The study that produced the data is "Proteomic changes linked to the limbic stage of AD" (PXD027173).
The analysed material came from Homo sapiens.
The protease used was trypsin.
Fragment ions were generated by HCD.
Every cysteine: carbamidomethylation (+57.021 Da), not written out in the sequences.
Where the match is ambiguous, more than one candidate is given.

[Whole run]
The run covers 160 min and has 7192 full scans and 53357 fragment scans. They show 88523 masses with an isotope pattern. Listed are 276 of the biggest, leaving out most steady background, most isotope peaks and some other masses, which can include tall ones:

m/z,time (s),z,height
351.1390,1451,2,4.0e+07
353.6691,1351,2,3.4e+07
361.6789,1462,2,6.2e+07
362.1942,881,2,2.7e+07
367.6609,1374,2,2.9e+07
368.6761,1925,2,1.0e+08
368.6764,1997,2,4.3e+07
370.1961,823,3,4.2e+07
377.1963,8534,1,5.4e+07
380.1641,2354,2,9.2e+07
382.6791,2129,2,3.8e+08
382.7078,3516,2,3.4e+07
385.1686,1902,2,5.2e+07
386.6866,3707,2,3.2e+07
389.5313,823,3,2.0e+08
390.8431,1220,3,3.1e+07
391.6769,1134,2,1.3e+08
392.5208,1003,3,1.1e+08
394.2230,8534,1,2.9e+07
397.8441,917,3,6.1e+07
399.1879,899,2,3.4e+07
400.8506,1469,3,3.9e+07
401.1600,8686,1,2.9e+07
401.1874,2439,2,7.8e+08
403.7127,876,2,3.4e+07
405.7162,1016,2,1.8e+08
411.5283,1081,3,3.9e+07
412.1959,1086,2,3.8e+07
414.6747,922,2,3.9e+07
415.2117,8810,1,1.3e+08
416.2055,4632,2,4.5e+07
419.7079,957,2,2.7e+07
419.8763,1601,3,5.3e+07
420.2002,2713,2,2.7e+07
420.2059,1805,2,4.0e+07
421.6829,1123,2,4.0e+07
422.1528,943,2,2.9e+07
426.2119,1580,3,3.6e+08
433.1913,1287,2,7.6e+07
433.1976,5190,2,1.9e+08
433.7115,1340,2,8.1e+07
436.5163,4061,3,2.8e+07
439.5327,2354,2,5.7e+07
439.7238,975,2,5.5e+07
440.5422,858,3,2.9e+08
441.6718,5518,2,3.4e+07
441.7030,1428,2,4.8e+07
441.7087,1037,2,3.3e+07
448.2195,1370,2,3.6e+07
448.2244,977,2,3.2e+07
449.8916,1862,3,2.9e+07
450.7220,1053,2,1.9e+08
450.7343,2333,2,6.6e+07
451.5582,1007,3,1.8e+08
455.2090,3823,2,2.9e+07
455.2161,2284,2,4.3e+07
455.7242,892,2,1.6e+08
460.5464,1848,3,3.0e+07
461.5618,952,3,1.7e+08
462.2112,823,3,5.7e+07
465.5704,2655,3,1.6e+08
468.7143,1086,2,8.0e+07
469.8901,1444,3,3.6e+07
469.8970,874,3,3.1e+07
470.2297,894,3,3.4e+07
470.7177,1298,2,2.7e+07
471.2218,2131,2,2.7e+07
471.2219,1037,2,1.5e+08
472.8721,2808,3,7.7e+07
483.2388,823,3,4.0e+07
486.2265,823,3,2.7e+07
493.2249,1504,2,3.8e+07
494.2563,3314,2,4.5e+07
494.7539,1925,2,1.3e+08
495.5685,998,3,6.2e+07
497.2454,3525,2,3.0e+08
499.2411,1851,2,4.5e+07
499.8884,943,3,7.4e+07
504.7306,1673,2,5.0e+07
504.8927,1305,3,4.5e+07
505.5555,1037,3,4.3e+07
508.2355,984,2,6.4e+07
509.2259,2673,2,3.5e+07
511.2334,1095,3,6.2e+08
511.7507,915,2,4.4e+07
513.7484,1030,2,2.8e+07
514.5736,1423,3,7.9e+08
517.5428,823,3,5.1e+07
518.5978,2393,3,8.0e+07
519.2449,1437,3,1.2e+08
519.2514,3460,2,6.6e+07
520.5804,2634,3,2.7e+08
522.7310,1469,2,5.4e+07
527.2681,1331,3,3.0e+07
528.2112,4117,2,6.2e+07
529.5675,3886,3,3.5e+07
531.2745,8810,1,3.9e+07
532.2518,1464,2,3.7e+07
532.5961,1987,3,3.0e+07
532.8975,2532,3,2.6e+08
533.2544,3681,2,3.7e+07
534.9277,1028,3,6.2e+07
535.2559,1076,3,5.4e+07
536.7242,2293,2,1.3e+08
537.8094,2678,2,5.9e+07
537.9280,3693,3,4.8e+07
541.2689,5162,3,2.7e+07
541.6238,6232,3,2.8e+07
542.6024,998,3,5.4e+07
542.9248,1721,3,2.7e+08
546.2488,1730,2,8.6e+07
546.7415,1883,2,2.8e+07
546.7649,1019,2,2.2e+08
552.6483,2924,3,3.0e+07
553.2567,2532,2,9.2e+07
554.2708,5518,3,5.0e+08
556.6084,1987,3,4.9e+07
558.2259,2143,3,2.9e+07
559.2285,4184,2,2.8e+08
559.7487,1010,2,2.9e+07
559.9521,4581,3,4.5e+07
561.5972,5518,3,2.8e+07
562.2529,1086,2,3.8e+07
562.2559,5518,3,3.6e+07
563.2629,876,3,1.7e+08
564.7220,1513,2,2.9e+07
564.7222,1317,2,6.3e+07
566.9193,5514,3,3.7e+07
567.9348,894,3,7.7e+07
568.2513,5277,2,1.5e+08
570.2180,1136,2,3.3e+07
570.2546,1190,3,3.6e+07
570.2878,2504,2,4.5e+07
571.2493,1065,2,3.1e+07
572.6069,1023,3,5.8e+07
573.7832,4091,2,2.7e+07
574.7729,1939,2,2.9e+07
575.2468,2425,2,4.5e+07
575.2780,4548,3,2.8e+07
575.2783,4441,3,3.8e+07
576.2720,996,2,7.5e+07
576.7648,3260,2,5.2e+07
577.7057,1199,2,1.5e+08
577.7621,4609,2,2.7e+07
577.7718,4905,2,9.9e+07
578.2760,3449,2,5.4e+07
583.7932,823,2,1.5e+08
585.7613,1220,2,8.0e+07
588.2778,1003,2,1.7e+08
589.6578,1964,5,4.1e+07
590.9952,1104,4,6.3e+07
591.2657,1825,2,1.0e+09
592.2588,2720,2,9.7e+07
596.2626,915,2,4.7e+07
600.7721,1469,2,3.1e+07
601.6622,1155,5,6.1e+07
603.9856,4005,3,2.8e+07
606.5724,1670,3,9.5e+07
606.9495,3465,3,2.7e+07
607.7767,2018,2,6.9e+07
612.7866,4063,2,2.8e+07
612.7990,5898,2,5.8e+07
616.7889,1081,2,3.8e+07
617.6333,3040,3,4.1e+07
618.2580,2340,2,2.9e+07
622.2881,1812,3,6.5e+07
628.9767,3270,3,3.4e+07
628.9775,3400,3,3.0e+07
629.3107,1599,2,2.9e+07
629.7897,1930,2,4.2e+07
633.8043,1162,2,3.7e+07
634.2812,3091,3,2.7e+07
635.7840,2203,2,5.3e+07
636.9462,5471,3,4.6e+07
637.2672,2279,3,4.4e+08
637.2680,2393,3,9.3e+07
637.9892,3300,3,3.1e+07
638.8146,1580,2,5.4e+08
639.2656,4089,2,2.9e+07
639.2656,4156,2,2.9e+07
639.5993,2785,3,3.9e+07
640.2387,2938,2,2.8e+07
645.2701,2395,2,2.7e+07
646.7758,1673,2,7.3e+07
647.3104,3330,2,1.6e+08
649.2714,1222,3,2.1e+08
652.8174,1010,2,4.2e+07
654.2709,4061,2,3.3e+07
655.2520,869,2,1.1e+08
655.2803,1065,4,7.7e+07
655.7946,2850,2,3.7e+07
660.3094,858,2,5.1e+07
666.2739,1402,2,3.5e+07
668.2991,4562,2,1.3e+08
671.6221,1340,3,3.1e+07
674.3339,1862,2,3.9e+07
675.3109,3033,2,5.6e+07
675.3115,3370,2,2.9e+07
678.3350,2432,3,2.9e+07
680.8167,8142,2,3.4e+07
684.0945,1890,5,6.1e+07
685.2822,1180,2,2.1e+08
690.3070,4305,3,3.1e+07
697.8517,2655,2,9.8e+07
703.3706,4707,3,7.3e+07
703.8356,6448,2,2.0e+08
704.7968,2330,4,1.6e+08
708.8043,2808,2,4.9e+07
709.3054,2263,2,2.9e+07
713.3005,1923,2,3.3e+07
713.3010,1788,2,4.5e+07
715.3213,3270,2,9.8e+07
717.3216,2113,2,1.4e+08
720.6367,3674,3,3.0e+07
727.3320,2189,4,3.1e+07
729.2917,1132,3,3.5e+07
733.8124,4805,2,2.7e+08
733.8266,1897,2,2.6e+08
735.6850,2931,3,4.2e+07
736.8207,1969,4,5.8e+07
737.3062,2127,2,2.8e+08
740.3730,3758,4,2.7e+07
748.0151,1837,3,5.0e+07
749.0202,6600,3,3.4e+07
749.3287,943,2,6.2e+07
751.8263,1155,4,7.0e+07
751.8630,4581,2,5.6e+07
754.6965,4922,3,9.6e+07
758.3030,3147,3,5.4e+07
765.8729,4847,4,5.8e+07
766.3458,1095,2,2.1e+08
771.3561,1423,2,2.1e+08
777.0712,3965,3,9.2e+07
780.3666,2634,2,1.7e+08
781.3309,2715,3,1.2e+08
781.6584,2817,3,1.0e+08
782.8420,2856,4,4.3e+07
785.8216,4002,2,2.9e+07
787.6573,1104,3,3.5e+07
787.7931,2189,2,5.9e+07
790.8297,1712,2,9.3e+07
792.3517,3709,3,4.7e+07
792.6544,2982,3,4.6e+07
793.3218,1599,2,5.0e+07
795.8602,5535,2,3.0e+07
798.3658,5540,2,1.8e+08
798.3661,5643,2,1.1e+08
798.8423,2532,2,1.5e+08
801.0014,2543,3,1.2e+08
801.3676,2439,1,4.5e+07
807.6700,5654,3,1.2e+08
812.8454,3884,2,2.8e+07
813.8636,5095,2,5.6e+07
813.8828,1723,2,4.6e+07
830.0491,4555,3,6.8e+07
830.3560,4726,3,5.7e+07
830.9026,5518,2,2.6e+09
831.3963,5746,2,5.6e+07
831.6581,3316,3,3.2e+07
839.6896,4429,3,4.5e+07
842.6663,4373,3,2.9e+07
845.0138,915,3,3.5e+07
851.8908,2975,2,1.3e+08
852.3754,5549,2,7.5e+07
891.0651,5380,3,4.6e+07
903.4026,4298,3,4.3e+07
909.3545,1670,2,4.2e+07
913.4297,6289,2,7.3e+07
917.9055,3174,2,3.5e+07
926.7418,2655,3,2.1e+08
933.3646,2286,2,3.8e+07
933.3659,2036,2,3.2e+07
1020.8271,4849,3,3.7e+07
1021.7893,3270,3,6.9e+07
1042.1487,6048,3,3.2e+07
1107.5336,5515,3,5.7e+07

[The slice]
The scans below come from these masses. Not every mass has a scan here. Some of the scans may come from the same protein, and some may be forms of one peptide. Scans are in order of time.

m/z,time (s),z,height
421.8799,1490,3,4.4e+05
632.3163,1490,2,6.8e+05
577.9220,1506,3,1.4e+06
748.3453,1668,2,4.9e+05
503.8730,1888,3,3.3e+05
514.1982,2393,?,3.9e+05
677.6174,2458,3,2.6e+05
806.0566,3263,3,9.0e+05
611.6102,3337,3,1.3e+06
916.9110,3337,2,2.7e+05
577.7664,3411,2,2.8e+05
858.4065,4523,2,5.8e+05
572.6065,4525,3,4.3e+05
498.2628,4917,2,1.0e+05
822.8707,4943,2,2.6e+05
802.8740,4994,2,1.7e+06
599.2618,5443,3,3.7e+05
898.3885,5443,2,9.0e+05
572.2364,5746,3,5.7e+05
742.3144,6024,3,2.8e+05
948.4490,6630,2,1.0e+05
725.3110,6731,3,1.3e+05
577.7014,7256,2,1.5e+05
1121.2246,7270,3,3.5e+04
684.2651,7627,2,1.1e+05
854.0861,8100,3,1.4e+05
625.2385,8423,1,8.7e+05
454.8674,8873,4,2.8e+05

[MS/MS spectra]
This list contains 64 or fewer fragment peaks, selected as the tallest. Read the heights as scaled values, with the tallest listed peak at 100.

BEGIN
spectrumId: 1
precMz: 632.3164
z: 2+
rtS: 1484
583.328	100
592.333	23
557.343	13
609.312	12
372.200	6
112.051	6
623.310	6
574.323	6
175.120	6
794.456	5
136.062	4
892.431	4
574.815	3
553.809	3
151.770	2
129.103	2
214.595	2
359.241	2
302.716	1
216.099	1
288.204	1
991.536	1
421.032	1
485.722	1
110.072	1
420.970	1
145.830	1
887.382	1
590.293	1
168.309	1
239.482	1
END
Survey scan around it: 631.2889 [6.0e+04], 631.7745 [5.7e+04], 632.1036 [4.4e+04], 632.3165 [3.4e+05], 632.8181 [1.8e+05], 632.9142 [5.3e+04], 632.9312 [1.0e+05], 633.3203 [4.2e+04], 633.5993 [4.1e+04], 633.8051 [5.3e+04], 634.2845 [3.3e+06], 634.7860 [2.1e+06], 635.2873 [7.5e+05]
Explained peaks: y1 = 175.120, b2 = 216.099, y2 = 288.204, y3 = 359.241, b3 = 372.200, y5 = 557.343, prec-H3PO4++ = 583.328, b6-H3PO4 = 609.312, prec-H2O++ = 623.310, y8-H3PO4 = 794.456, b8-H2O = 887.382, y8 = 892.431, b10-H3PO4 = 991.536
Rank 1: SQRPAS[Phospho]PTAIR
Estimated confidence: very strong
Also possible: none
Source protein: Plakophilin-4 (PKP4, Q99569)

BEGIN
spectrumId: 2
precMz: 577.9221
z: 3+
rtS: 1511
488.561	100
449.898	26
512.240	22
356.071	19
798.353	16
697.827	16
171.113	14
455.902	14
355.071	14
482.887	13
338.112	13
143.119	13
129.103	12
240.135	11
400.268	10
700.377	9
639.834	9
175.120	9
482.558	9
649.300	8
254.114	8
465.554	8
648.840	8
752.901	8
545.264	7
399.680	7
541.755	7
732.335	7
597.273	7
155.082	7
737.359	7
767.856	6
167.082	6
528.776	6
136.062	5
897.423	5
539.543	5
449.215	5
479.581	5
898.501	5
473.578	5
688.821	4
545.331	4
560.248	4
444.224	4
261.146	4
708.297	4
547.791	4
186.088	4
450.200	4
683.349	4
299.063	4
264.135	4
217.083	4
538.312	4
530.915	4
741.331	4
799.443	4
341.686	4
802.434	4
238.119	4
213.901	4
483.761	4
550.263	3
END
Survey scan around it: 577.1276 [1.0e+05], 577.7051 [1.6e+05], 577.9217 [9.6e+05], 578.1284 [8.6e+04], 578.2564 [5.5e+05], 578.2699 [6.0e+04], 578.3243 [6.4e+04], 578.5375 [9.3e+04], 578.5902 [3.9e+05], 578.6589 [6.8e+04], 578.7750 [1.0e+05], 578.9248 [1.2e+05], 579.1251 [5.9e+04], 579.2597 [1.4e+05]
Explained peaks: a2 = 143.119, b2 = 171.113, y1 = 175.120, b3-H3PO4 = 240.135, b3 = 338.112, y7++ = 399.680, y3 = 400.268, y8++ = 449.215, y13+++ = 465.554, y10++ = 541.755, prec-H3PO4+++ = 545.264, y11-NH3++ = 597.273, y13-H3PO4++ = 648.840, y12++ = 649.300, y13-H2O++ = 688.821, y13++ = 697.827, y7-H3PO4 = 700.377, y14-H3PO4++ = 732.335, b8-H3PO4 = 737.359, y6 = 741.331, y15-H3PO4++ = 767.856, y7 = 798.353, y8-H3PO4 = 799.443, y8 = 897.423
Rank 1: VAS[Phospho]PSQGQVGSSS[Phospho]PKR
Estimated confidence: moderate
Also possible: VAS[Phospho]PSQGQVGSS[Phospho]SPKR (very weak); VAS[Phospho]PSQGQVGS[Phospho]SSPKR (very weak)
The fragments leave the site open.
Source protein: Plakophilin-4 (PKP4, Q99569)

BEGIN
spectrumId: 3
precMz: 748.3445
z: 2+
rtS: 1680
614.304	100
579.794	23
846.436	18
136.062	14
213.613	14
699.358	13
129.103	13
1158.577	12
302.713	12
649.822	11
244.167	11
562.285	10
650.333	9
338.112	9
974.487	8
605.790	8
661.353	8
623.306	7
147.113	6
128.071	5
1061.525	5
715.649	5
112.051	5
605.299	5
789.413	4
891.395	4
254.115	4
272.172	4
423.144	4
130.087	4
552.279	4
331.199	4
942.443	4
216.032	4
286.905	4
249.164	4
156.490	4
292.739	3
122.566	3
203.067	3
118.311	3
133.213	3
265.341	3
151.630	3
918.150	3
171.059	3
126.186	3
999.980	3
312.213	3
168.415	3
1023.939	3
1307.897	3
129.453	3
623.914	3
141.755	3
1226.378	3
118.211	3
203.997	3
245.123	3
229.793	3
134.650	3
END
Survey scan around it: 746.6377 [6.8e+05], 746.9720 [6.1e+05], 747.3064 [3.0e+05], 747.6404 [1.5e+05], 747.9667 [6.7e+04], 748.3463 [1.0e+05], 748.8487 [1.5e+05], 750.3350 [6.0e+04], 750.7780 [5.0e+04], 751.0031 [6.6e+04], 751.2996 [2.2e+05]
Explained peaks: y1-H2O = 129.103, y1-NH3 = 130.087, y1 = 147.113, y2 = 244.167, y3 = 331.199, b3 = 338.112, b6-H3PO4 = 552.279, y6 = 562.285, y12++ = 579.794, y13-H3PO4++ = 614.304, y14-H3PO4++ = 649.822, y7 = 661.353, prec-H3PO4++ = 699.358, y8 = 789.413, y9 = 846.436, y10 = 974.487, y11 = 1061.525, y12 = 1158.577
Rank 1: VAS[Phospho]PSQGQVGSSSPK
Estimated confidence: very strong
Also possible: none
Source protein: Plakophilin-4 (PKP4, Q99569)

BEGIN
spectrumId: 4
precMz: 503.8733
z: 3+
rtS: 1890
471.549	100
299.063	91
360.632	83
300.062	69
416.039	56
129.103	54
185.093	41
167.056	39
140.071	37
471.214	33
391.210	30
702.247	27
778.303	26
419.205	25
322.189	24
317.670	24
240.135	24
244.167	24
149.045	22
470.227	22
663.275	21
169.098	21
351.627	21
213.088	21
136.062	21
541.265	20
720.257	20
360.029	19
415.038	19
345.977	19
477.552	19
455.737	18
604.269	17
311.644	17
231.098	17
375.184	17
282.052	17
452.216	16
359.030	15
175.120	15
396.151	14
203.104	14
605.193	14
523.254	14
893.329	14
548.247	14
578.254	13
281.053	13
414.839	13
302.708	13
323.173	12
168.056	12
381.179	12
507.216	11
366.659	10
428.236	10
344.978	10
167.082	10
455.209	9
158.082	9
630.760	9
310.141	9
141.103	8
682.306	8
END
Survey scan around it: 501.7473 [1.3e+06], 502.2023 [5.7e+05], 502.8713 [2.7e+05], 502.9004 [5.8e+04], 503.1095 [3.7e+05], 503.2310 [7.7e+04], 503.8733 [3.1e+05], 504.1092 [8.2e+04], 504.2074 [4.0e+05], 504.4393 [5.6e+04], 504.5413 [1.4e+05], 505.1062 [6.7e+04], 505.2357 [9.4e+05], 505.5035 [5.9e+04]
Explained peaks: y1 = 175.120, y5-H3PO4++ = 317.670, y2 = 322.189, y5++ = 366.659, y6-H3PO4++ = 375.184, a3 = 391.210, b3 = 419.205, prec-H3PO4+++ = 471.214, b4 = 548.247, b5 = 663.275, b6 = 778.303, b7 = 893.329
Rank 1: RFDEDDDKS[Phospho]FR
Estimated confidence: very strong
Also possible: none
Source protein: Liprin-alpha-1 (PPFIA1, Q13136)

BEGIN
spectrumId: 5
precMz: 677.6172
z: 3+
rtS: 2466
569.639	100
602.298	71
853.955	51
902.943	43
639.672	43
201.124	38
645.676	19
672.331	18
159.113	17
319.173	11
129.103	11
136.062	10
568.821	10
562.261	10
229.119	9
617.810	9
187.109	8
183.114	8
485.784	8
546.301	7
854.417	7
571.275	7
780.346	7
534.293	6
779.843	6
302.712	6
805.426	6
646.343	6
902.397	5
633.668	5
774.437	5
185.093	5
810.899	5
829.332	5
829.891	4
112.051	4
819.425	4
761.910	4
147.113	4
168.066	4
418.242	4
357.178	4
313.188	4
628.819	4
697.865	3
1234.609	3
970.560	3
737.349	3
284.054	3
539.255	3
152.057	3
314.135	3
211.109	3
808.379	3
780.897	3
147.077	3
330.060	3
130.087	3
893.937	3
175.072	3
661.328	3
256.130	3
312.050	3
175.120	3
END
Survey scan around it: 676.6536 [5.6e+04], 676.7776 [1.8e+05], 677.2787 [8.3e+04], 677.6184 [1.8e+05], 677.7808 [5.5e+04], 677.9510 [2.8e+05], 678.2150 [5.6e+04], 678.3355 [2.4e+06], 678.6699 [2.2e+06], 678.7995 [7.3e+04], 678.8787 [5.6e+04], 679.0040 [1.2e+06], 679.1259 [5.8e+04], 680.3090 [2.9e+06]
Explained peaks: a2 = 159.113, y1 = 175.120, b2 = 187.109, b3-H2O = 256.130, y3 = 319.173, b4-H2O = 357.178, y4 = 418.242, y6 = 546.301, y7 = 661.328, y17-H3PO4++ = 779.843, y17-H3PO4++ M+1 = 780.346, y10-H3PO4 = 902.397
Rank 1: SVSTPSEAGSQDS[Phospho]GDGAVGSR
Estimated confidence: moderate
Also possible: SVSTPSEAGS[Phospho]QDSGDGAVGSR (very weak)
The fragments leave the site open.
Source protein: Cytoplasmic dynein 1 intermediate chain 2 (DYNC1I2, Q13409)

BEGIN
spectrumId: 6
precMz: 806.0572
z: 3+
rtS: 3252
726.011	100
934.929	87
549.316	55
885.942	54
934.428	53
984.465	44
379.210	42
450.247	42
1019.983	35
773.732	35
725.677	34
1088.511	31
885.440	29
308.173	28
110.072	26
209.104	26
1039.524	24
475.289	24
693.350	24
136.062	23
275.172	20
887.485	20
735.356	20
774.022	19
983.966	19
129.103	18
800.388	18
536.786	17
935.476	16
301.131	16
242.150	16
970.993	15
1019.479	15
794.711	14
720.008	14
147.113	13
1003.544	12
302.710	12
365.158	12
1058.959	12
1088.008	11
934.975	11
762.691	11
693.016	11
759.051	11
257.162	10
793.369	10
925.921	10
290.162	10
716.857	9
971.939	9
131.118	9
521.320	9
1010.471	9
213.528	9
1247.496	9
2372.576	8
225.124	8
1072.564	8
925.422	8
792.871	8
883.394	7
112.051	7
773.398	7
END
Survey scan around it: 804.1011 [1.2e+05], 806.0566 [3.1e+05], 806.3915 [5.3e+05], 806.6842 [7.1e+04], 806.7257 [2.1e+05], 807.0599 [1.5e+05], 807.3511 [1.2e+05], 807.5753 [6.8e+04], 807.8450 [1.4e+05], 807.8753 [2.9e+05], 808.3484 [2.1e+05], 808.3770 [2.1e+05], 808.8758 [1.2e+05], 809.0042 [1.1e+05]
Explained peaks: immonium H = 110.072, y1-H2O = 129.103, y1 = 147.113, b2-NH3 = 225.124, b2 = 242.150, y2-H2O = 257.162, y2 = 275.172, int HAV = 308.173, b3 = 379.210, b4 = 450.247, y4 = 475.289, a5 = 521.320, b5 = 549.316, y20+++ = 725.677, y13++ = 735.356, prec-H3PO4+++ = 773.398, y14++ = 792.871, y14++ M+1 = 793.369, prec-NH3+++ = 800.388, y17-H3PO4++ = 885.440, y17-H3PO4++ M+1 = 885.942, y8 = 887.485, y17-H2O++ = 925.422, y17-NH3++ = 925.921, y17++ = 934.428, y17++ M+1 = 934.929, y18-H3PO4++ = 934.975, y18-H3PO4++ M+1 = 935.476, y18++ = 983.966, y18++ M+1 = 984.465, y19-H2O++ = 1010.471, y19++ = 1019.479, y19++ M+1 = 1019.983, y20++ = 1088.008, b11-NH3 = 1088.511
Rank 1: LQHAVPADDGTTRS[Phospho]PSIDSIQK
Estimated confidence: moderate
Also possible: LQHAVPADDGTT[Phospho]RSPSIDSIQK (very weak); LQHAVPADDGT[Phospho]TRSPSIDSIQK (very weak)
The fragments leave the site open.
Source protein: Plakophilin-4 (PKP4, Q99569)

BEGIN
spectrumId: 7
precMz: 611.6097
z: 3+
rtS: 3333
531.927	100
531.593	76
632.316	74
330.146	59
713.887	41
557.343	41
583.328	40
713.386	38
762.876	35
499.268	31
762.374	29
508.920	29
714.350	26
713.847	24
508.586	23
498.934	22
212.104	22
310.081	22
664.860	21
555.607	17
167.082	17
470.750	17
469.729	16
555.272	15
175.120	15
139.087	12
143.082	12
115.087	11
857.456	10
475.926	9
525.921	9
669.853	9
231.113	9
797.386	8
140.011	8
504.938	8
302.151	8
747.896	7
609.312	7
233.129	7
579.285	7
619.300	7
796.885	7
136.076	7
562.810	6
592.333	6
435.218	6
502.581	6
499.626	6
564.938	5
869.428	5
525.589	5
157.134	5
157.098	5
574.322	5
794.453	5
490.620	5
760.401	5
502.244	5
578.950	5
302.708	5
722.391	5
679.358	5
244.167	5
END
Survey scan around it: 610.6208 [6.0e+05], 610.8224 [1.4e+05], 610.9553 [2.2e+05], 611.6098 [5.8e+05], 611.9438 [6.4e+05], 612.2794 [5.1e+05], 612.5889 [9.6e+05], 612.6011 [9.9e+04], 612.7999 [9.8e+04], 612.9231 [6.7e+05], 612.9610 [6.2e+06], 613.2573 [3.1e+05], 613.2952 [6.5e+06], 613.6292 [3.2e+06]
Explained peaks: a2 = 115.087, immonium Y = 136.076, b2 = 143.082, y1 = 175.120, b3-H3PO4 = 212.104, b3 = 310.081, y13+++ = 508.586, y13+++ M+1 = 508.920, y5 = 557.343, prec-H3PO4+++ = 578.950, prec-H3PO4+++ M+1 = 579.285, y11-H3PO4++ = 583.328, y11++ = 632.316, y12-H3PO4++ = 664.860, y13-H3PO4++ = 713.386, y12++ = 713.847, y13-H3PO4++ M+1 = 713.887, y12++ M+1 = 714.350, y13++ = 762.374, y13++ M+1 = 762.876, y8-H3PO4 = 794.453, y14-H3PO4++ = 796.885, y14-H3PO4++ M+1 = 797.386
Rank 1: AAS[Phospho]PYSQRPAS[Phospho]PTAIR
Estimated confidence: strong
Also possible: none
Source protein: Plakophilin-4 (PKP4, Q99569)

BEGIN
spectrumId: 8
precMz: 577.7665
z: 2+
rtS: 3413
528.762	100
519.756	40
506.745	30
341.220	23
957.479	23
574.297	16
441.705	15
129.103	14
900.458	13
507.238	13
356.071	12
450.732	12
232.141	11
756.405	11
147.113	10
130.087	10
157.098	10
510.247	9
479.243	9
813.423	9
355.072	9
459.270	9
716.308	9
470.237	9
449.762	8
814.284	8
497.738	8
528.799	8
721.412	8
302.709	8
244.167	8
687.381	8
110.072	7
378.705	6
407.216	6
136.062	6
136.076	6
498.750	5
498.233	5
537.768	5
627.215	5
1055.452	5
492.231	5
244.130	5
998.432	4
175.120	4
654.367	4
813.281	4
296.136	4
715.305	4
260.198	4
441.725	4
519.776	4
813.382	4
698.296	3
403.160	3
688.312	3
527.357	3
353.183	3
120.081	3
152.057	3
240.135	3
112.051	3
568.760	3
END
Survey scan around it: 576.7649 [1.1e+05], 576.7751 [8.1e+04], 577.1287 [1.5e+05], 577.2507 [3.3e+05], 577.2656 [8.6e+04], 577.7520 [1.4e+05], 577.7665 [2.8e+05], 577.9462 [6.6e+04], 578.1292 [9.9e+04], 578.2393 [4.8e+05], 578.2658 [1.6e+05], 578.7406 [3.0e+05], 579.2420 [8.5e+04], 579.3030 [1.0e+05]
Explained peaks: a2 = 129.103, b2 = 157.098, y1 = 175.120, y2 = 232.141, b3 = 244.130, y7-H3PO4++ = 378.705, y8-H3PO4++ = 407.216, y9-H3PO4++ = 450.732, y4 = 459.270, y10-H3PO4++ = 479.243, prec-H2O++ = 568.760, y5 = 574.297, y6 = 687.381, y7-H3PO4 = 756.405, y8-H3PO4 = 813.423, y9-H3PO4 = 900.458, y10-H3PO4 = 957.479, y9 = 998.432, y10 = 1055.452
Rank 1: VGSGS[Phospho]LDNLGR
Estimated confidence: very strong
Also possible: none
Source protein: Liprin-alpha-1 (PPFIA1, Q13136)

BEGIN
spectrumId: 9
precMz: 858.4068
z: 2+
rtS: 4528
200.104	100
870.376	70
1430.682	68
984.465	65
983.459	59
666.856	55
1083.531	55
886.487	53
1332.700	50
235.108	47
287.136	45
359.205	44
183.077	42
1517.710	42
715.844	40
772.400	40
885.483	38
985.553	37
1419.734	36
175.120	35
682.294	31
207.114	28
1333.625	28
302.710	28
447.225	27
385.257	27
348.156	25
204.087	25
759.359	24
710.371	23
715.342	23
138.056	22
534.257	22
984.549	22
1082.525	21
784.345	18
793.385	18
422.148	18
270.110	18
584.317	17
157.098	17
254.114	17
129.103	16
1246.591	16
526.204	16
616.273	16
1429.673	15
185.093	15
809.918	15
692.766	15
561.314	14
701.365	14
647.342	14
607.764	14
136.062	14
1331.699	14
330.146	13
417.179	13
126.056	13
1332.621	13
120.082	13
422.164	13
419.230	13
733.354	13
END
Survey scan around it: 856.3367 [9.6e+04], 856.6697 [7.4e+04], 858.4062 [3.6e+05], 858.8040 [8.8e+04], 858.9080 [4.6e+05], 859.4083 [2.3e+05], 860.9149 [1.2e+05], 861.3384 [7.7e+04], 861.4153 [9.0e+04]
Explained peaks: y1 = 175.120, b2-NH3 = 183.077, b2 = 200.104, b3-NH3 = 270.110, b3 = 287.136, int PSY-H2O = 330.146, int PSY = 348.156, y3 = 359.205, int PSYV = 447.225, y4 = 526.204, y6-H3PO4 = 584.317, b6-H2O = 616.273, int PSYVIS = 647.342, y6 = 682.294, y13++ = 715.342, y13++ M+1 = 715.844, b7 = 733.354, y8-H3PO4 = 772.400, y8 = 870.376, y9-H3PO4 = 885.483, y9 = 983.459, y9 M+1 = 984.465, y10-H3PO4 = 984.549, y10 = 1082.525, y13-H3PO4 = 1331.699, y12 = 1332.621, y13 = 1429.673
Rank 1: AQSPSYVISTGVS[Phospho]PSR
Estimated confidence: very strong
Also possible: none
Source protein: Plakophilin-4 (PKP4, Q99569)

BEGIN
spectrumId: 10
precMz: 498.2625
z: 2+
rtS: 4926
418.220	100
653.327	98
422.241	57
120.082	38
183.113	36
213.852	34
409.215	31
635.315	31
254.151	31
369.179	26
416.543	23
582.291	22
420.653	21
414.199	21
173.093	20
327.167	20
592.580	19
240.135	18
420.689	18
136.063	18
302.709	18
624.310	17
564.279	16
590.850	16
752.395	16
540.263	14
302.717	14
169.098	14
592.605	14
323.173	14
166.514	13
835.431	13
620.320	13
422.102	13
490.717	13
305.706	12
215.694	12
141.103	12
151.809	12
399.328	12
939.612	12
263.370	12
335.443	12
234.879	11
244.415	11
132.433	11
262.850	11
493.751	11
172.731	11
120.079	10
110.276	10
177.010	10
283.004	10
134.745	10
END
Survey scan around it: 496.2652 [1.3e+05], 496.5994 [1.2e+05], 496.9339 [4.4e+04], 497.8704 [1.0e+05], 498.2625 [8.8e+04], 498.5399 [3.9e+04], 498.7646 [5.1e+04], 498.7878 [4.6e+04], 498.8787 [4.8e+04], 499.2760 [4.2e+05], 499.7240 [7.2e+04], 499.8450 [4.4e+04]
Explained peaks: no assignments
Rank 1: none found

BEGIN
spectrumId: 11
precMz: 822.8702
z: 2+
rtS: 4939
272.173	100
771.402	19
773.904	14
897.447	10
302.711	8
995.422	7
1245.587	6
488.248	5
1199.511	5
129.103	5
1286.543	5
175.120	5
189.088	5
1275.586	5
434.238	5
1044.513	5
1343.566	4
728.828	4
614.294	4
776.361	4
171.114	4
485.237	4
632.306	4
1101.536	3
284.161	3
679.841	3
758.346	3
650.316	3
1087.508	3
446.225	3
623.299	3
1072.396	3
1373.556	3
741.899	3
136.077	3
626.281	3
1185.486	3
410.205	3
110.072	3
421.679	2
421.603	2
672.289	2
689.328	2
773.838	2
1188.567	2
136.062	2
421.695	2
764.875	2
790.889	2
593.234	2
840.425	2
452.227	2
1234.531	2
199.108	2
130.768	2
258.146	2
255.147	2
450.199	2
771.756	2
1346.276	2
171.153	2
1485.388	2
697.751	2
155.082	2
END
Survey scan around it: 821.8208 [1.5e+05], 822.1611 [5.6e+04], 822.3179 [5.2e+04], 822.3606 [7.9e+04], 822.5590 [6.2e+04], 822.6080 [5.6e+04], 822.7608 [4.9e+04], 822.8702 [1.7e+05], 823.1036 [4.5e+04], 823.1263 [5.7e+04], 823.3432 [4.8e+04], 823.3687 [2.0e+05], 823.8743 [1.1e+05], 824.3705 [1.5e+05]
Explained peaks: int LG = 171.114, y1 = 175.120, b2 = 189.088, y2-NH3 = 255.147, int SLG = 258.146, y2 = 272.173, b3-H2O = 284.161, b5 = 446.225, b6-H2O = 485.237, y4 = 488.248, y13-H3PO4++ = 623.299, b7-H2O = 632.306, b7 = 650.316, y13++ = 672.289, y14-H3PO4++ = 679.841, b8-H2O = 689.328, y14++ = 728.828, y7 = 771.402, b9-H3PO4 = 776.361, y8-H3PO4 = 840.425, y9-H3PO4 = 897.447, y9 = 995.422, y10-H3PO4 = 1044.513, y11-H3PO4 = 1101.536, y12-H3PO4 = 1188.567, y11 = 1199.511, y13-H3PO4 = 1245.587, b14-H3PO4 = 1275.586, y12 = 1286.543, y13 = 1343.566, b14 = 1373.556
Rank 1: TSLGSGFGS[Phospho]PSVTDPR
Estimated confidence: very strong
Also possible: none
Source protein: Plakophilin-4 (PKP4, Q99569)

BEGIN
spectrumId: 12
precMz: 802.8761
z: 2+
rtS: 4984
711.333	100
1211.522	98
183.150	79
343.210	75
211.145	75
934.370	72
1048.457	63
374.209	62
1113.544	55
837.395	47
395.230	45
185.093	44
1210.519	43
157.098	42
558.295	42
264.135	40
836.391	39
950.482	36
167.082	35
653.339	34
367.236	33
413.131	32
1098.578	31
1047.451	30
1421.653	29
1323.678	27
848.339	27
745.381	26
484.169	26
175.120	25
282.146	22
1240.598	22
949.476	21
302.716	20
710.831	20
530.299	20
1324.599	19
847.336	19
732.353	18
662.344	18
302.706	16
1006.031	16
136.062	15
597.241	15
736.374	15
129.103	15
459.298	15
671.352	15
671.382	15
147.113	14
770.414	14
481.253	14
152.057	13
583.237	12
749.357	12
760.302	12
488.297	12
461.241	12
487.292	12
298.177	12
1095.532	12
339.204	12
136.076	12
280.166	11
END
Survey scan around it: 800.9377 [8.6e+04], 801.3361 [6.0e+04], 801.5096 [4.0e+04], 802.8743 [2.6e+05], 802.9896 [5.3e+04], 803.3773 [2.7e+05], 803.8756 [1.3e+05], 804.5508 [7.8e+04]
Explained peaks: immonium Y = 136.076, a2 = 157.098, b2-H2O = 167.082, y1 = 175.120, b2 = 185.093, b3-H2O = 264.135, int SPI-H2O = 280.166, b3 = 282.146, int SPI = 298.177, y3 = 343.210, a4 = 367.236, int PIY = 374.209, b4 = 395.230, int SPIY = 461.241, int PIYI = 487.292, a5 = 530.299, b5 = 558.295, y5 = 597.241, b6 = 671.382, y12++ = 710.831, y7-H3PO4 = 749.357, y6 = 760.302, y8-H3PO4 = 836.391, y7 = 847.336, y8 = 934.370, y9-H3PO4 = 949.476, y9 = 1047.451, b10 = 1095.532, y10 = 1210.519
Rank 1: PSPIYISSYSS[Phospho]PAR
Estimated confidence: strong
Also possible: PSPIYISSYS[Phospho]SPAR (very weak)
The fragments leave the site open.
Source protein: Plakophilin-4 (PKP4, Q99569)

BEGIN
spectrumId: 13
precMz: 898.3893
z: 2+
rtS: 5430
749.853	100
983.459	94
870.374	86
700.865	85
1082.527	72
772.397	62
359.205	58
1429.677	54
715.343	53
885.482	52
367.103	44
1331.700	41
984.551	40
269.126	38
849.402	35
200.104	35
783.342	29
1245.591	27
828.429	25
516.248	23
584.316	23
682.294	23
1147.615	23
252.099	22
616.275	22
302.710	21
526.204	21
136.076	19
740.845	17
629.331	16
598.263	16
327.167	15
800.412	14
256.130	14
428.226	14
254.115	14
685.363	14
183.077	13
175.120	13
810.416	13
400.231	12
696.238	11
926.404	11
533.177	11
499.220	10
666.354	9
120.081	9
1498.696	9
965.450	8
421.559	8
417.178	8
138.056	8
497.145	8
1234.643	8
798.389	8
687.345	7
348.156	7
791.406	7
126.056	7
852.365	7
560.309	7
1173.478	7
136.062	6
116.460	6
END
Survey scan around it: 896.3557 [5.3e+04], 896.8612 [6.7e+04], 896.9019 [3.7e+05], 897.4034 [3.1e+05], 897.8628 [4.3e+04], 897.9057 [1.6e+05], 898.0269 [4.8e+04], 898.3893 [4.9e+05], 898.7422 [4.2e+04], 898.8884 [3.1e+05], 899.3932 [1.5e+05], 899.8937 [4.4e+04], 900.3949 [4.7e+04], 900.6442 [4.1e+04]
Compared with scan 9, this peptide measures about 79.97 Da heavier. The peaks in common include scan 9's y3, y4, y6, y8, y9, y10, y13 and y13++. Shifted by that mass: that scan's b3 to 367.103.
Explained peaks: immonium Y = 136.076, y1 = 175.120, b2-NH3 = 183.077, b2 = 200.104, b3-H3PO4 = 269.126, int PSY = 348.156, y3 = 359.205, b3 = 367.103, y4-H3PO4 = 428.226, y4 = 526.204, b5-H2O = 533.177, int PSYVI = 560.309, y6-H3PO4 = 584.316, b6-H3PO4 = 616.275, y13-H3PO4++ = 666.354, y6 = 682.294, y7-H3PO4 = 685.363, b6-H2O = 696.238, y13++ = 715.343, y14-H3PO4++ = 749.853, y8-H3PO4 = 772.397, y7 = 783.342, b8-H3PO4 = 828.429, prec-H3PO4++ = 849.402, y8-H2O = 852.365, y8 = 870.374, y9-H3PO4 = 885.482, b8 = 926.404, y9-H2O = 965.450, y9 = 983.459, y10-H3PO4 = 984.551, y10 = 1082.527, y11-H3PO4 = 1147.615, y12-H3PO4 = 1234.643, y11 = 1245.591, y13-H3PO4 = 1331.700, y13 = 1429.677, y14-H3PO4 = 1498.696
Rank 1: AQS[Phospho]PSYVISTGVS[Phospho]PSR
Estimated confidence: very strong
Also possible: none
Source protein: Plakophilin-4 (PKP4, Q99569)

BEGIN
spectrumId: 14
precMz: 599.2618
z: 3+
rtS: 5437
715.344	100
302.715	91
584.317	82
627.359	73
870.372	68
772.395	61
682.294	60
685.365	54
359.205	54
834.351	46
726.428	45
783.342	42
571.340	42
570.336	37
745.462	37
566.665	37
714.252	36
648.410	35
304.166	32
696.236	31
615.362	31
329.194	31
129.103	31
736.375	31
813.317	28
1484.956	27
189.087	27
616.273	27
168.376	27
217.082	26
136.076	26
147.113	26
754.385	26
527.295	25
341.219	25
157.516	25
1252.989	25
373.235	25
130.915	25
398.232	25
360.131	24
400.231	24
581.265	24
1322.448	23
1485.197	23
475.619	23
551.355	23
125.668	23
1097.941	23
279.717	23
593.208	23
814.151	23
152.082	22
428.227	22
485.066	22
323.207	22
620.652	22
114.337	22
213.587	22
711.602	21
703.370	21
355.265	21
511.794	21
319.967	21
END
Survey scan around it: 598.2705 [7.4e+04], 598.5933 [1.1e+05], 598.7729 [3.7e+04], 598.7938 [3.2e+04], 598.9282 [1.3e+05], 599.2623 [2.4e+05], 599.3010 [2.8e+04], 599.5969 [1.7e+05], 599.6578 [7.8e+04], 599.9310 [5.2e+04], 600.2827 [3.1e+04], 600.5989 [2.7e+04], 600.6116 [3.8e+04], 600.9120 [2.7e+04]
The same neutral mass as scan 13, at another charge and at about the same time. A modification may sit on another residue here, which would move the fragments between the two sites. The peaks in common include scan 13's y3, y6, y7 and y8.
Explained peaks: immonium Y = 136.076, y3 = 359.205, y4-H3PO4 = 428.227, y5-H3PO4 = 527.295, y6-H3PO4 = 584.317, b6-H3PO4 = 616.273, y6 = 682.294, y7-H3PO4 = 685.365, b6-H2O = 696.236, b6 = 714.252, b7-H3PO4 = 715.344, y8-H3PO4 = 772.395, y7 = 783.342, b7 = 813.317, y8 = 870.372
Rank 1: AQSPS[Phospho]YVISTGVS[Phospho]PSR
Estimated confidence: weak
Also possible: AQS[Phospho]PSYVISTGVS[Phospho]PSR (weak)
The fragments leave the site open.
Source protein: Plakophilin-4 (PKP4, Q99569)

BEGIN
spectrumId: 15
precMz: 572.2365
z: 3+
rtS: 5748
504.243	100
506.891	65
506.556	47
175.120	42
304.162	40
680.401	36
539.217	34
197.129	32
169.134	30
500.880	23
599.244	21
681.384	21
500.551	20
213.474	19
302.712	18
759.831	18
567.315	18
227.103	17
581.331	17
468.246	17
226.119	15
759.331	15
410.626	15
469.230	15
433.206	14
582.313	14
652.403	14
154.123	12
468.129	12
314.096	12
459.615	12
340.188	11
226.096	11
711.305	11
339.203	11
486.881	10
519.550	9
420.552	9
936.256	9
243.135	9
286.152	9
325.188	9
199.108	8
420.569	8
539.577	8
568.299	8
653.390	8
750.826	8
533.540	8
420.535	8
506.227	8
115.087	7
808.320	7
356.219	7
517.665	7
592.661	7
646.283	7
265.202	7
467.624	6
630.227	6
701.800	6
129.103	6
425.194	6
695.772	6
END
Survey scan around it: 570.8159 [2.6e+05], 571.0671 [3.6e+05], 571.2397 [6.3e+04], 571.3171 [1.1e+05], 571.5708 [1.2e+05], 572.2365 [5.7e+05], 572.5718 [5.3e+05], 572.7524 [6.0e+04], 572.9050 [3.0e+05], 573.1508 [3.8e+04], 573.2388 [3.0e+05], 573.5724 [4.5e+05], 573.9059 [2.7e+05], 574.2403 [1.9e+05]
Explained peaks: no assignments
Rank 1: no confident match

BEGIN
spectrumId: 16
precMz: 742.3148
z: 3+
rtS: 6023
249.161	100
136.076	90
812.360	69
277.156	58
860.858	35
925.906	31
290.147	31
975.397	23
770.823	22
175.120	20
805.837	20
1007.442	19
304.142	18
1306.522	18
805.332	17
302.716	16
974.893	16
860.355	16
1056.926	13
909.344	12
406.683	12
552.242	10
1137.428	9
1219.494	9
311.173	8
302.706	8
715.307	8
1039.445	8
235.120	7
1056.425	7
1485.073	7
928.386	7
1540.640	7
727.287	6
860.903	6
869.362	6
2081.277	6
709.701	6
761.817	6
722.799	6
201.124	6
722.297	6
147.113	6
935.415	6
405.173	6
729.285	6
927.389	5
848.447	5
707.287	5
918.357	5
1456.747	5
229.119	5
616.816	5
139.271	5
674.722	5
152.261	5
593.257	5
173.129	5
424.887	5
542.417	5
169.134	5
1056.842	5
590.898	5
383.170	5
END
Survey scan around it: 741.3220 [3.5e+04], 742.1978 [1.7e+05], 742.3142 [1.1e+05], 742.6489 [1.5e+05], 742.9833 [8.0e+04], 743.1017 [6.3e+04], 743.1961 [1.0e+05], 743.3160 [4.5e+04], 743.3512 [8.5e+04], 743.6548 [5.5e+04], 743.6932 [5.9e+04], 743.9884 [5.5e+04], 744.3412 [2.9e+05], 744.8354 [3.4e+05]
Explained peaks: immonium Y = 136.076, y1 = 175.120, int PH = 235.120, a2 = 249.161, b2 = 277.156, y2 = 290.147, y3 = 405.173, y6++ = 406.683, y4 = 552.242, b11++ = 707.287, y5 = 715.307, y11++ = 722.297, y11++ M+1 = 722.799, int PHSYED = 729.285, y12-H2O++ = 761.817, y12++ = 770.823, y13-H3PO4++ = 805.332, y13-H3PO4++ M+1 = 805.837, y6 = 812.360, y14-H3PO4++ = 869.362, y14-H2O++ = 909.344, y14++ = 918.357, y15-H3PO4++ = 925.906, y7 = 927.389, y15++ = 974.893, y15++ M+1 = 975.397, y16-H3PO4++ = 1007.442, y8 = 1056.425, y9 = 1219.494, y10 = 1306.522, y12 = 1540.640
Rank 1: LYLQS[Phospho]PHSYEDPYFDDR
Estimated confidence: very strong
Also possible: none
Source protein: Plakophilin-4 (PKP4, Q99569)

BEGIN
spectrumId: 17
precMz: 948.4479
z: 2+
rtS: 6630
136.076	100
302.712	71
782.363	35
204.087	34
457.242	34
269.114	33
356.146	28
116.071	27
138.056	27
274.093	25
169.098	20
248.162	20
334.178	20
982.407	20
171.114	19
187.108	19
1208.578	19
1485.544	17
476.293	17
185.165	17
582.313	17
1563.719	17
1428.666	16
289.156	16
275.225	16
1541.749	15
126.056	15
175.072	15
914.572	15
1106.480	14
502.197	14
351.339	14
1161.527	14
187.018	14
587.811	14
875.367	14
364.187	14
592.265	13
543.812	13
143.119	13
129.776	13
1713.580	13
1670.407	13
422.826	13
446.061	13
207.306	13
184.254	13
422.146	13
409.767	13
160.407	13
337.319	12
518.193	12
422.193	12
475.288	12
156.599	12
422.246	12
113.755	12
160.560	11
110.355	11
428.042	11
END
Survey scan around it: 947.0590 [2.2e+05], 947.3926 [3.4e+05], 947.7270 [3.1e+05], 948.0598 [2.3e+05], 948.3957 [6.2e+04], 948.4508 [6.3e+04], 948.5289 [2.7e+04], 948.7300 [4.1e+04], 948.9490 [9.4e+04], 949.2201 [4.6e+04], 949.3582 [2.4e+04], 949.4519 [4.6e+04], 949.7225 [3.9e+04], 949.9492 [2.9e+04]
Explained peaks: immonium Y = 136.076, a2 = 143.119, b2 = 171.114, y2 = 269.114, b3 = 334.178, y3 = 356.146, int YIS = 364.187, int PGSSK = 457.242, y9 = 1106.480
Rank 1: GLYPGSSKPS[Phospho]PIYISSY
Estimated confidence: weak
Also possible: none
Source protein: Plakophilin-4 (PKP4, Q99569), if the peptide is right

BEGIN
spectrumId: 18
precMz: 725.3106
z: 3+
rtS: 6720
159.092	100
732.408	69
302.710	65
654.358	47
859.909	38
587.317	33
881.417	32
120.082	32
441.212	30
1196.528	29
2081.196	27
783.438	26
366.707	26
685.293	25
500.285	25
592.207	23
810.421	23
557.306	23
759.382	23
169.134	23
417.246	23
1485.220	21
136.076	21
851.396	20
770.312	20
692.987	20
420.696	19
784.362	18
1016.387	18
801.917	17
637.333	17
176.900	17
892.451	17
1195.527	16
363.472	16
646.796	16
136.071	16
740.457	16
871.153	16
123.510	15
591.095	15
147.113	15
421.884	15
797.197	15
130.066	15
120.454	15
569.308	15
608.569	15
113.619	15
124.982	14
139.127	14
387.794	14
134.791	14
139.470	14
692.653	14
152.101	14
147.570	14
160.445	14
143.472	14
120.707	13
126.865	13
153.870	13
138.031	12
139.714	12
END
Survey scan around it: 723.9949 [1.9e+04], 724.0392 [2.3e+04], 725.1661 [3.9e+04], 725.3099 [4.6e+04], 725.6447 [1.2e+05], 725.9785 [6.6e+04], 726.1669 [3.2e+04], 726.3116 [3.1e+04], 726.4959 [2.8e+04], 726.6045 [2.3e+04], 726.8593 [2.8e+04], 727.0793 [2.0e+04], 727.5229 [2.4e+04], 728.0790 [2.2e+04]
Explained peaks: immonium F = 120.082, immonium W = 159.092, y3 = 417.246, y7++ = 441.212, y4-H3PO4 = 500.285, y5-H3PO4 = 587.317, b11-H3PO4++ = 646.796, y5 = 685.293, prec-H3PO4+++ = 692.653, prec-H3PO4+++ M+1 = 692.987, y7-H3PO4 = 783.438, y6 = 784.362, y7 = 881.417, b10-H3PO4 = 1195.527
Rank 1: DGWNQNHFIT[Phospho]PVST[Phospho]LER
Estimated confidence: strong
Also possible: DGWNQNHFIT[Phospho]PVS[Phospho]TLER (very weak)
The fragments leave the site open.
Source protein: Plakophilin-4 (PKP4, Q99569)

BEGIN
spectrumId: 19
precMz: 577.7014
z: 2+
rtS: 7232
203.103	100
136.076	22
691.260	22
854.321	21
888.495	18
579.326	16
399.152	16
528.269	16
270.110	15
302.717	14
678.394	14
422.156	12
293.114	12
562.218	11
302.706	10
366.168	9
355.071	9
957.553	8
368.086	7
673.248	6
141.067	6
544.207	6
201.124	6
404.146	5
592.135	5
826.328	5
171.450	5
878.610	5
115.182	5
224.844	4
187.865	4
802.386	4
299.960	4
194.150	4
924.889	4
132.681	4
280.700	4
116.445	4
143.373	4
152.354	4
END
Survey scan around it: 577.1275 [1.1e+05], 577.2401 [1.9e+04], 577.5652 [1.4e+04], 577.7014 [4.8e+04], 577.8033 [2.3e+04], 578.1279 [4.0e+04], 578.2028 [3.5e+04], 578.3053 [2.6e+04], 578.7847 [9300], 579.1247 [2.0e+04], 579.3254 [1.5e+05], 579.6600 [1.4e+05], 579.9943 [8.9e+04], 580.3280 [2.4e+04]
Explained peaks: immonium Y = 136.076, b2-H3PO4 = 141.067, y2 = 203.103, b3-H3PO4 = 270.110, int EY = 293.114, y3 = 366.168, b3 = 368.086, b4-H3PO4 = 399.152, int EEY-H2O = 404.146, int EEY = 422.156, b5-H3PO4 = 562.218, b6-H3PO4 = 691.260, b7-H3PO4 = 854.321
Rank 1: S[Phospho]AEEYEYPS
Estimated confidence: very strong
Also possible: none
Source protein: Cholecystokinin (CCK, P06307)

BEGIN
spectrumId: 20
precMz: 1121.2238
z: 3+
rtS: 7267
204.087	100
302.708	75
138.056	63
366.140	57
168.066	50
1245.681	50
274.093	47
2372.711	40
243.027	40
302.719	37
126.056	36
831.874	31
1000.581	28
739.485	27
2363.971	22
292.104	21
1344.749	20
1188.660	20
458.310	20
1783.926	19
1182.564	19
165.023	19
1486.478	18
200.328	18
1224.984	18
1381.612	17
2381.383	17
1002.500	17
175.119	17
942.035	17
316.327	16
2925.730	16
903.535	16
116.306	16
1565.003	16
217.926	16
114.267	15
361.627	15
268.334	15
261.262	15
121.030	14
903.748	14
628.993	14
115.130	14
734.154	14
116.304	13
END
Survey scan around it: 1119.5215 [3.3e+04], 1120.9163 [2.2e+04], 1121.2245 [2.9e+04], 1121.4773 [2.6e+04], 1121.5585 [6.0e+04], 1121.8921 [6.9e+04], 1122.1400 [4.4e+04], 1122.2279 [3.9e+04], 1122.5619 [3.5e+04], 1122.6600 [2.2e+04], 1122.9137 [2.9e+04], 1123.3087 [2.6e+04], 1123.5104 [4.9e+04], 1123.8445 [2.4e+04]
Explained peaks: y1 = 175.119, y4 = 458.310, y7 = 739.485, y19++ = 942.035, y10 = 1000.581, y12 = 1188.660, y13 = 1245.681, y14 = 1344.749, b13-H3PO4 = 1381.612
Rank 1: S[Phospho]HPSLSTTNQQMSPIIQSVGSTSSSPALLGIR
Estimated confidence: weak
Also possible: SHPS[Phospho]LSTTNQQMSPIIQSVGSTSSSPALLGIR (very weak); SHPSLSTTNQQMS[Phospho]PIIQSVGSTSSSPALLGIR (very weak); SHPSLS[Phospho]TTNQQMSPIIQSVGSTSSSPALLGIR (very weak)
The fragments leave the site open.
Source protein: Plakophilin-4 (PKP4, Q99569)

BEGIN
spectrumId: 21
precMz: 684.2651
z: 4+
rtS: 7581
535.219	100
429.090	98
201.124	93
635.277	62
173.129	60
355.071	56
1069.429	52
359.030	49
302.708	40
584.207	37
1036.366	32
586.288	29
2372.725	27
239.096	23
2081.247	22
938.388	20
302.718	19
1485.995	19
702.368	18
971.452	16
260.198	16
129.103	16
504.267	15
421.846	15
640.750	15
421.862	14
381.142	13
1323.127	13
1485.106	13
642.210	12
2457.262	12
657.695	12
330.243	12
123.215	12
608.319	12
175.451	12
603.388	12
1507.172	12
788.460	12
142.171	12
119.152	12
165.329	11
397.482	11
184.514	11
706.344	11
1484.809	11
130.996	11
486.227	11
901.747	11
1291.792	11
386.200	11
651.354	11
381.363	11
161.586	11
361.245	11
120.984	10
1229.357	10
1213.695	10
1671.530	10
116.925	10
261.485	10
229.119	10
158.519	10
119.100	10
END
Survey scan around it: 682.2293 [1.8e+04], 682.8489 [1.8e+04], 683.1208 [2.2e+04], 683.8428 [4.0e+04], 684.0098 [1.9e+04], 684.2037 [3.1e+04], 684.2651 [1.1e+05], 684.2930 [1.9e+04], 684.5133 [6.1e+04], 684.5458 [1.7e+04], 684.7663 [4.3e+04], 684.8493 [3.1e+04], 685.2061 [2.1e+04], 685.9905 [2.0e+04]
Explained peaks: no assignments
Rank 1: no peptide assigned

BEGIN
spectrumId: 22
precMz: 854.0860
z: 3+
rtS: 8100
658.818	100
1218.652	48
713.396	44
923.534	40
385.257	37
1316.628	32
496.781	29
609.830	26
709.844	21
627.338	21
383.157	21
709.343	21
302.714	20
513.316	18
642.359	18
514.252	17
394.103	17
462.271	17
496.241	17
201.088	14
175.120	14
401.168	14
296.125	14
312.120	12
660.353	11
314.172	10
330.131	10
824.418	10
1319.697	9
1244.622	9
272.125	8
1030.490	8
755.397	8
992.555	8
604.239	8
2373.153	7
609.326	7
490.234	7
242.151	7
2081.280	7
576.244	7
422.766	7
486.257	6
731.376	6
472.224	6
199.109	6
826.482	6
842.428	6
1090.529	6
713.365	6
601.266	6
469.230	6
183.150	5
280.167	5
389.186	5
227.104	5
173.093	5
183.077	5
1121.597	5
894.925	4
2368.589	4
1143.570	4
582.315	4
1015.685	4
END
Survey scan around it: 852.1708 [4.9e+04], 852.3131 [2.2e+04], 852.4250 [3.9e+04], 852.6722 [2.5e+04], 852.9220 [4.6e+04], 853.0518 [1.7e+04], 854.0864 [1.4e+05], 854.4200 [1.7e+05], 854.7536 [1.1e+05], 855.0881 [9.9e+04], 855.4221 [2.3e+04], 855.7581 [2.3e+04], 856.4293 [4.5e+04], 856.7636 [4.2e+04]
Explained peaks: a2 = 173.093, y1 = 175.120, b2-H2O = 183.077, int TP = 199.109, b2 = 201.088, int PE = 227.104, int LQ = 242.151, int AEA = 272.125, b3-H2O = 312.120, int EAL = 314.172, b3 = 330.131, b4-H2O = 383.157, y3 = 385.257, int SMGL = 389.186, int PES[Phospho] = 394.103, b4 = 401.168, y8++ = 462.271, a5 = 486.257, b5-H2O = 496.241, y9-H3PO4++ = 496.781, y4 = 513.316, b5 = 514.252, int PES[Phospho]PI = 604.239, b6-H2O = 609.326, y11-H3PO4++ = 609.830, b6 = 627.338, y5 = 642.359, y11++ = 658.818, y12-H3PO4++ = 660.353, y12++ = 709.343, y12++ M+1 = 709.844, y6 = 713.396, b7 = 755.397, b8-H2O = 824.418, y7 = 826.482, b8 = 842.428, y16-NH3++ = 894.925, y8 = 923.534, y9-H3PO4 = 992.555, b10 = 1030.490, y9 = 1090.529, y10-H3PO4 = 1121.597, b11 = 1143.570, y11-H3PO4 = 1218.652, b12 = 1244.622, y11 = 1316.628, y12-H3PO4 = 1319.697
Rank 1: EAEALLQSMGLTPES[Phospho]PIAEQPLR
Estimated confidence: very strong
Also possible: none
Source protein: a variant or close relative of Cytoplasmic dynein 1 intermediate chain 2 (DYNC1I2, Q13409)

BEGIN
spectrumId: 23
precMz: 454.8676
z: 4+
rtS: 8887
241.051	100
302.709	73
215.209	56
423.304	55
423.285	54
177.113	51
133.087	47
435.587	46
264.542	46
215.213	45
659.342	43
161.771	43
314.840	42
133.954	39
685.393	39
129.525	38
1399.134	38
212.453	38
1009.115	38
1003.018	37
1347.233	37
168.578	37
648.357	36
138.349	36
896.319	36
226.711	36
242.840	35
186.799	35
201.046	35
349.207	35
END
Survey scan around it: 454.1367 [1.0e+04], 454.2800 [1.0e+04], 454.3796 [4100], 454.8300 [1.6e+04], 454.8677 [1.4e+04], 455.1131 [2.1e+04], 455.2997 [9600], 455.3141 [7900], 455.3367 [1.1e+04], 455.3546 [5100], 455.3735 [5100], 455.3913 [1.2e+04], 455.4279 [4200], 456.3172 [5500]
Explained peaks: no assignments
Rank 1: no confident match

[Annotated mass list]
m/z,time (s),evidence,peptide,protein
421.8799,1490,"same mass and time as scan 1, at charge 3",SQRPAS[Phospho]PTAIR,PKP4
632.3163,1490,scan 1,SQRPAS[Phospho]PTAIR,PKP4
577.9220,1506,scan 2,VAS[Phospho]PSQGQVGSSS[Phospho]PKR (site uncertain),PKP4
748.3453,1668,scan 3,VAS[Phospho]PSQGQVGSSSPK,PKP4
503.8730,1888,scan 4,RFDEDDDKS[Phospho]FR,PPFIA1
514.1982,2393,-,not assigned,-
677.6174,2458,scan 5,SVSTPSEAGSQDS[Phospho]GDGAVGSR (site uncertain),DYNC1I2
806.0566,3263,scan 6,LQHAVPADDGTTRS[Phospho]PSIDSIQK (site uncertain),PKP4
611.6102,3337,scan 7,AAS[Phospho]PYSQRPAS[Phospho]PTAIR,PKP4
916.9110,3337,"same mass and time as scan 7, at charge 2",AAS[Phospho]PYSQRPAS[Phospho]PTAIR,PKP4
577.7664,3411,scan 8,VGSGS[Phospho]LDNLGR,PPFIA1
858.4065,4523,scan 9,AQSPSYVISTGVS[Phospho]PSR,PKP4
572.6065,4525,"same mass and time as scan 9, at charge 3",AQSPSYVISTGVS[Phospho]PSR,PKP4
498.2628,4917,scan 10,not assigned,-
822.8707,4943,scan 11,TSLGSGFGS[Phospho]PSVTDPR,PKP4
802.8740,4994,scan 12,PSPIYISSYSS[Phospho]PAR (site uncertain),PKP4
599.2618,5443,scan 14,AQSPS[Phospho]YVISTGVS[Phospho]PSR (site uncertain),PKP4
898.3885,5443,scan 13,AQS[Phospho]PSYVISTGVS[Phospho]PSR,PKP4
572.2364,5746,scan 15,not assigned,-
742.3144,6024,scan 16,LYLQS[Phospho]PHSYEDPYFDDR,PKP4
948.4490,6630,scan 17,GLYPGSSKPS[Phospho]PIYISSY (uncertain),"PKP4, if the peptide is right"
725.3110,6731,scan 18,DGWNQNHFIT[Phospho]PVST[Phospho]LER (site uncertain),PKP4
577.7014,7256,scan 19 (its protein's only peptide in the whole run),S[Phospho]AEEYEYPS,CCK (rests on one peptide)
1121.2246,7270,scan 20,S[Phospho]HPSLSTTNQQMSPIIQSVGSTSSSPALLGIR (site uncertain),PKP4
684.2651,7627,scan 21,not assigned,-
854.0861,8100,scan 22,EAEALLQSMGLTPES[Phospho]PIAEQPLR,a variant or close relative of DYNC1I2
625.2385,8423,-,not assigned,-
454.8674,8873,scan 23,not assigned,-

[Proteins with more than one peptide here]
- Scans 1, 2, 3, 6, 7, 9, 11, 12, 13, 14, 16, 18 and 20: 11 peptides of Plakophilin-4 (PKP4, Q99569). These scans cover residues 219-234, 239-254, 271-286, 325-340, 497-518, 1004-1020, 1025-1056, 1090-1103 and 1131-1147 of its 1192 residues. Scan 17 may belong here too.
- Scans 4 and 8: 2 peptides of Liprin-alpha-1 (PPFIA1, Q13136). These scans cover residues 664-674 and 1125-1135 of its 1202 residues.
- Scans 5 and 22: 2 peptides of Cytoplasmic dynein 1 intermediate chain 2 (DYNC1I2, Q13409) or of its close relatives.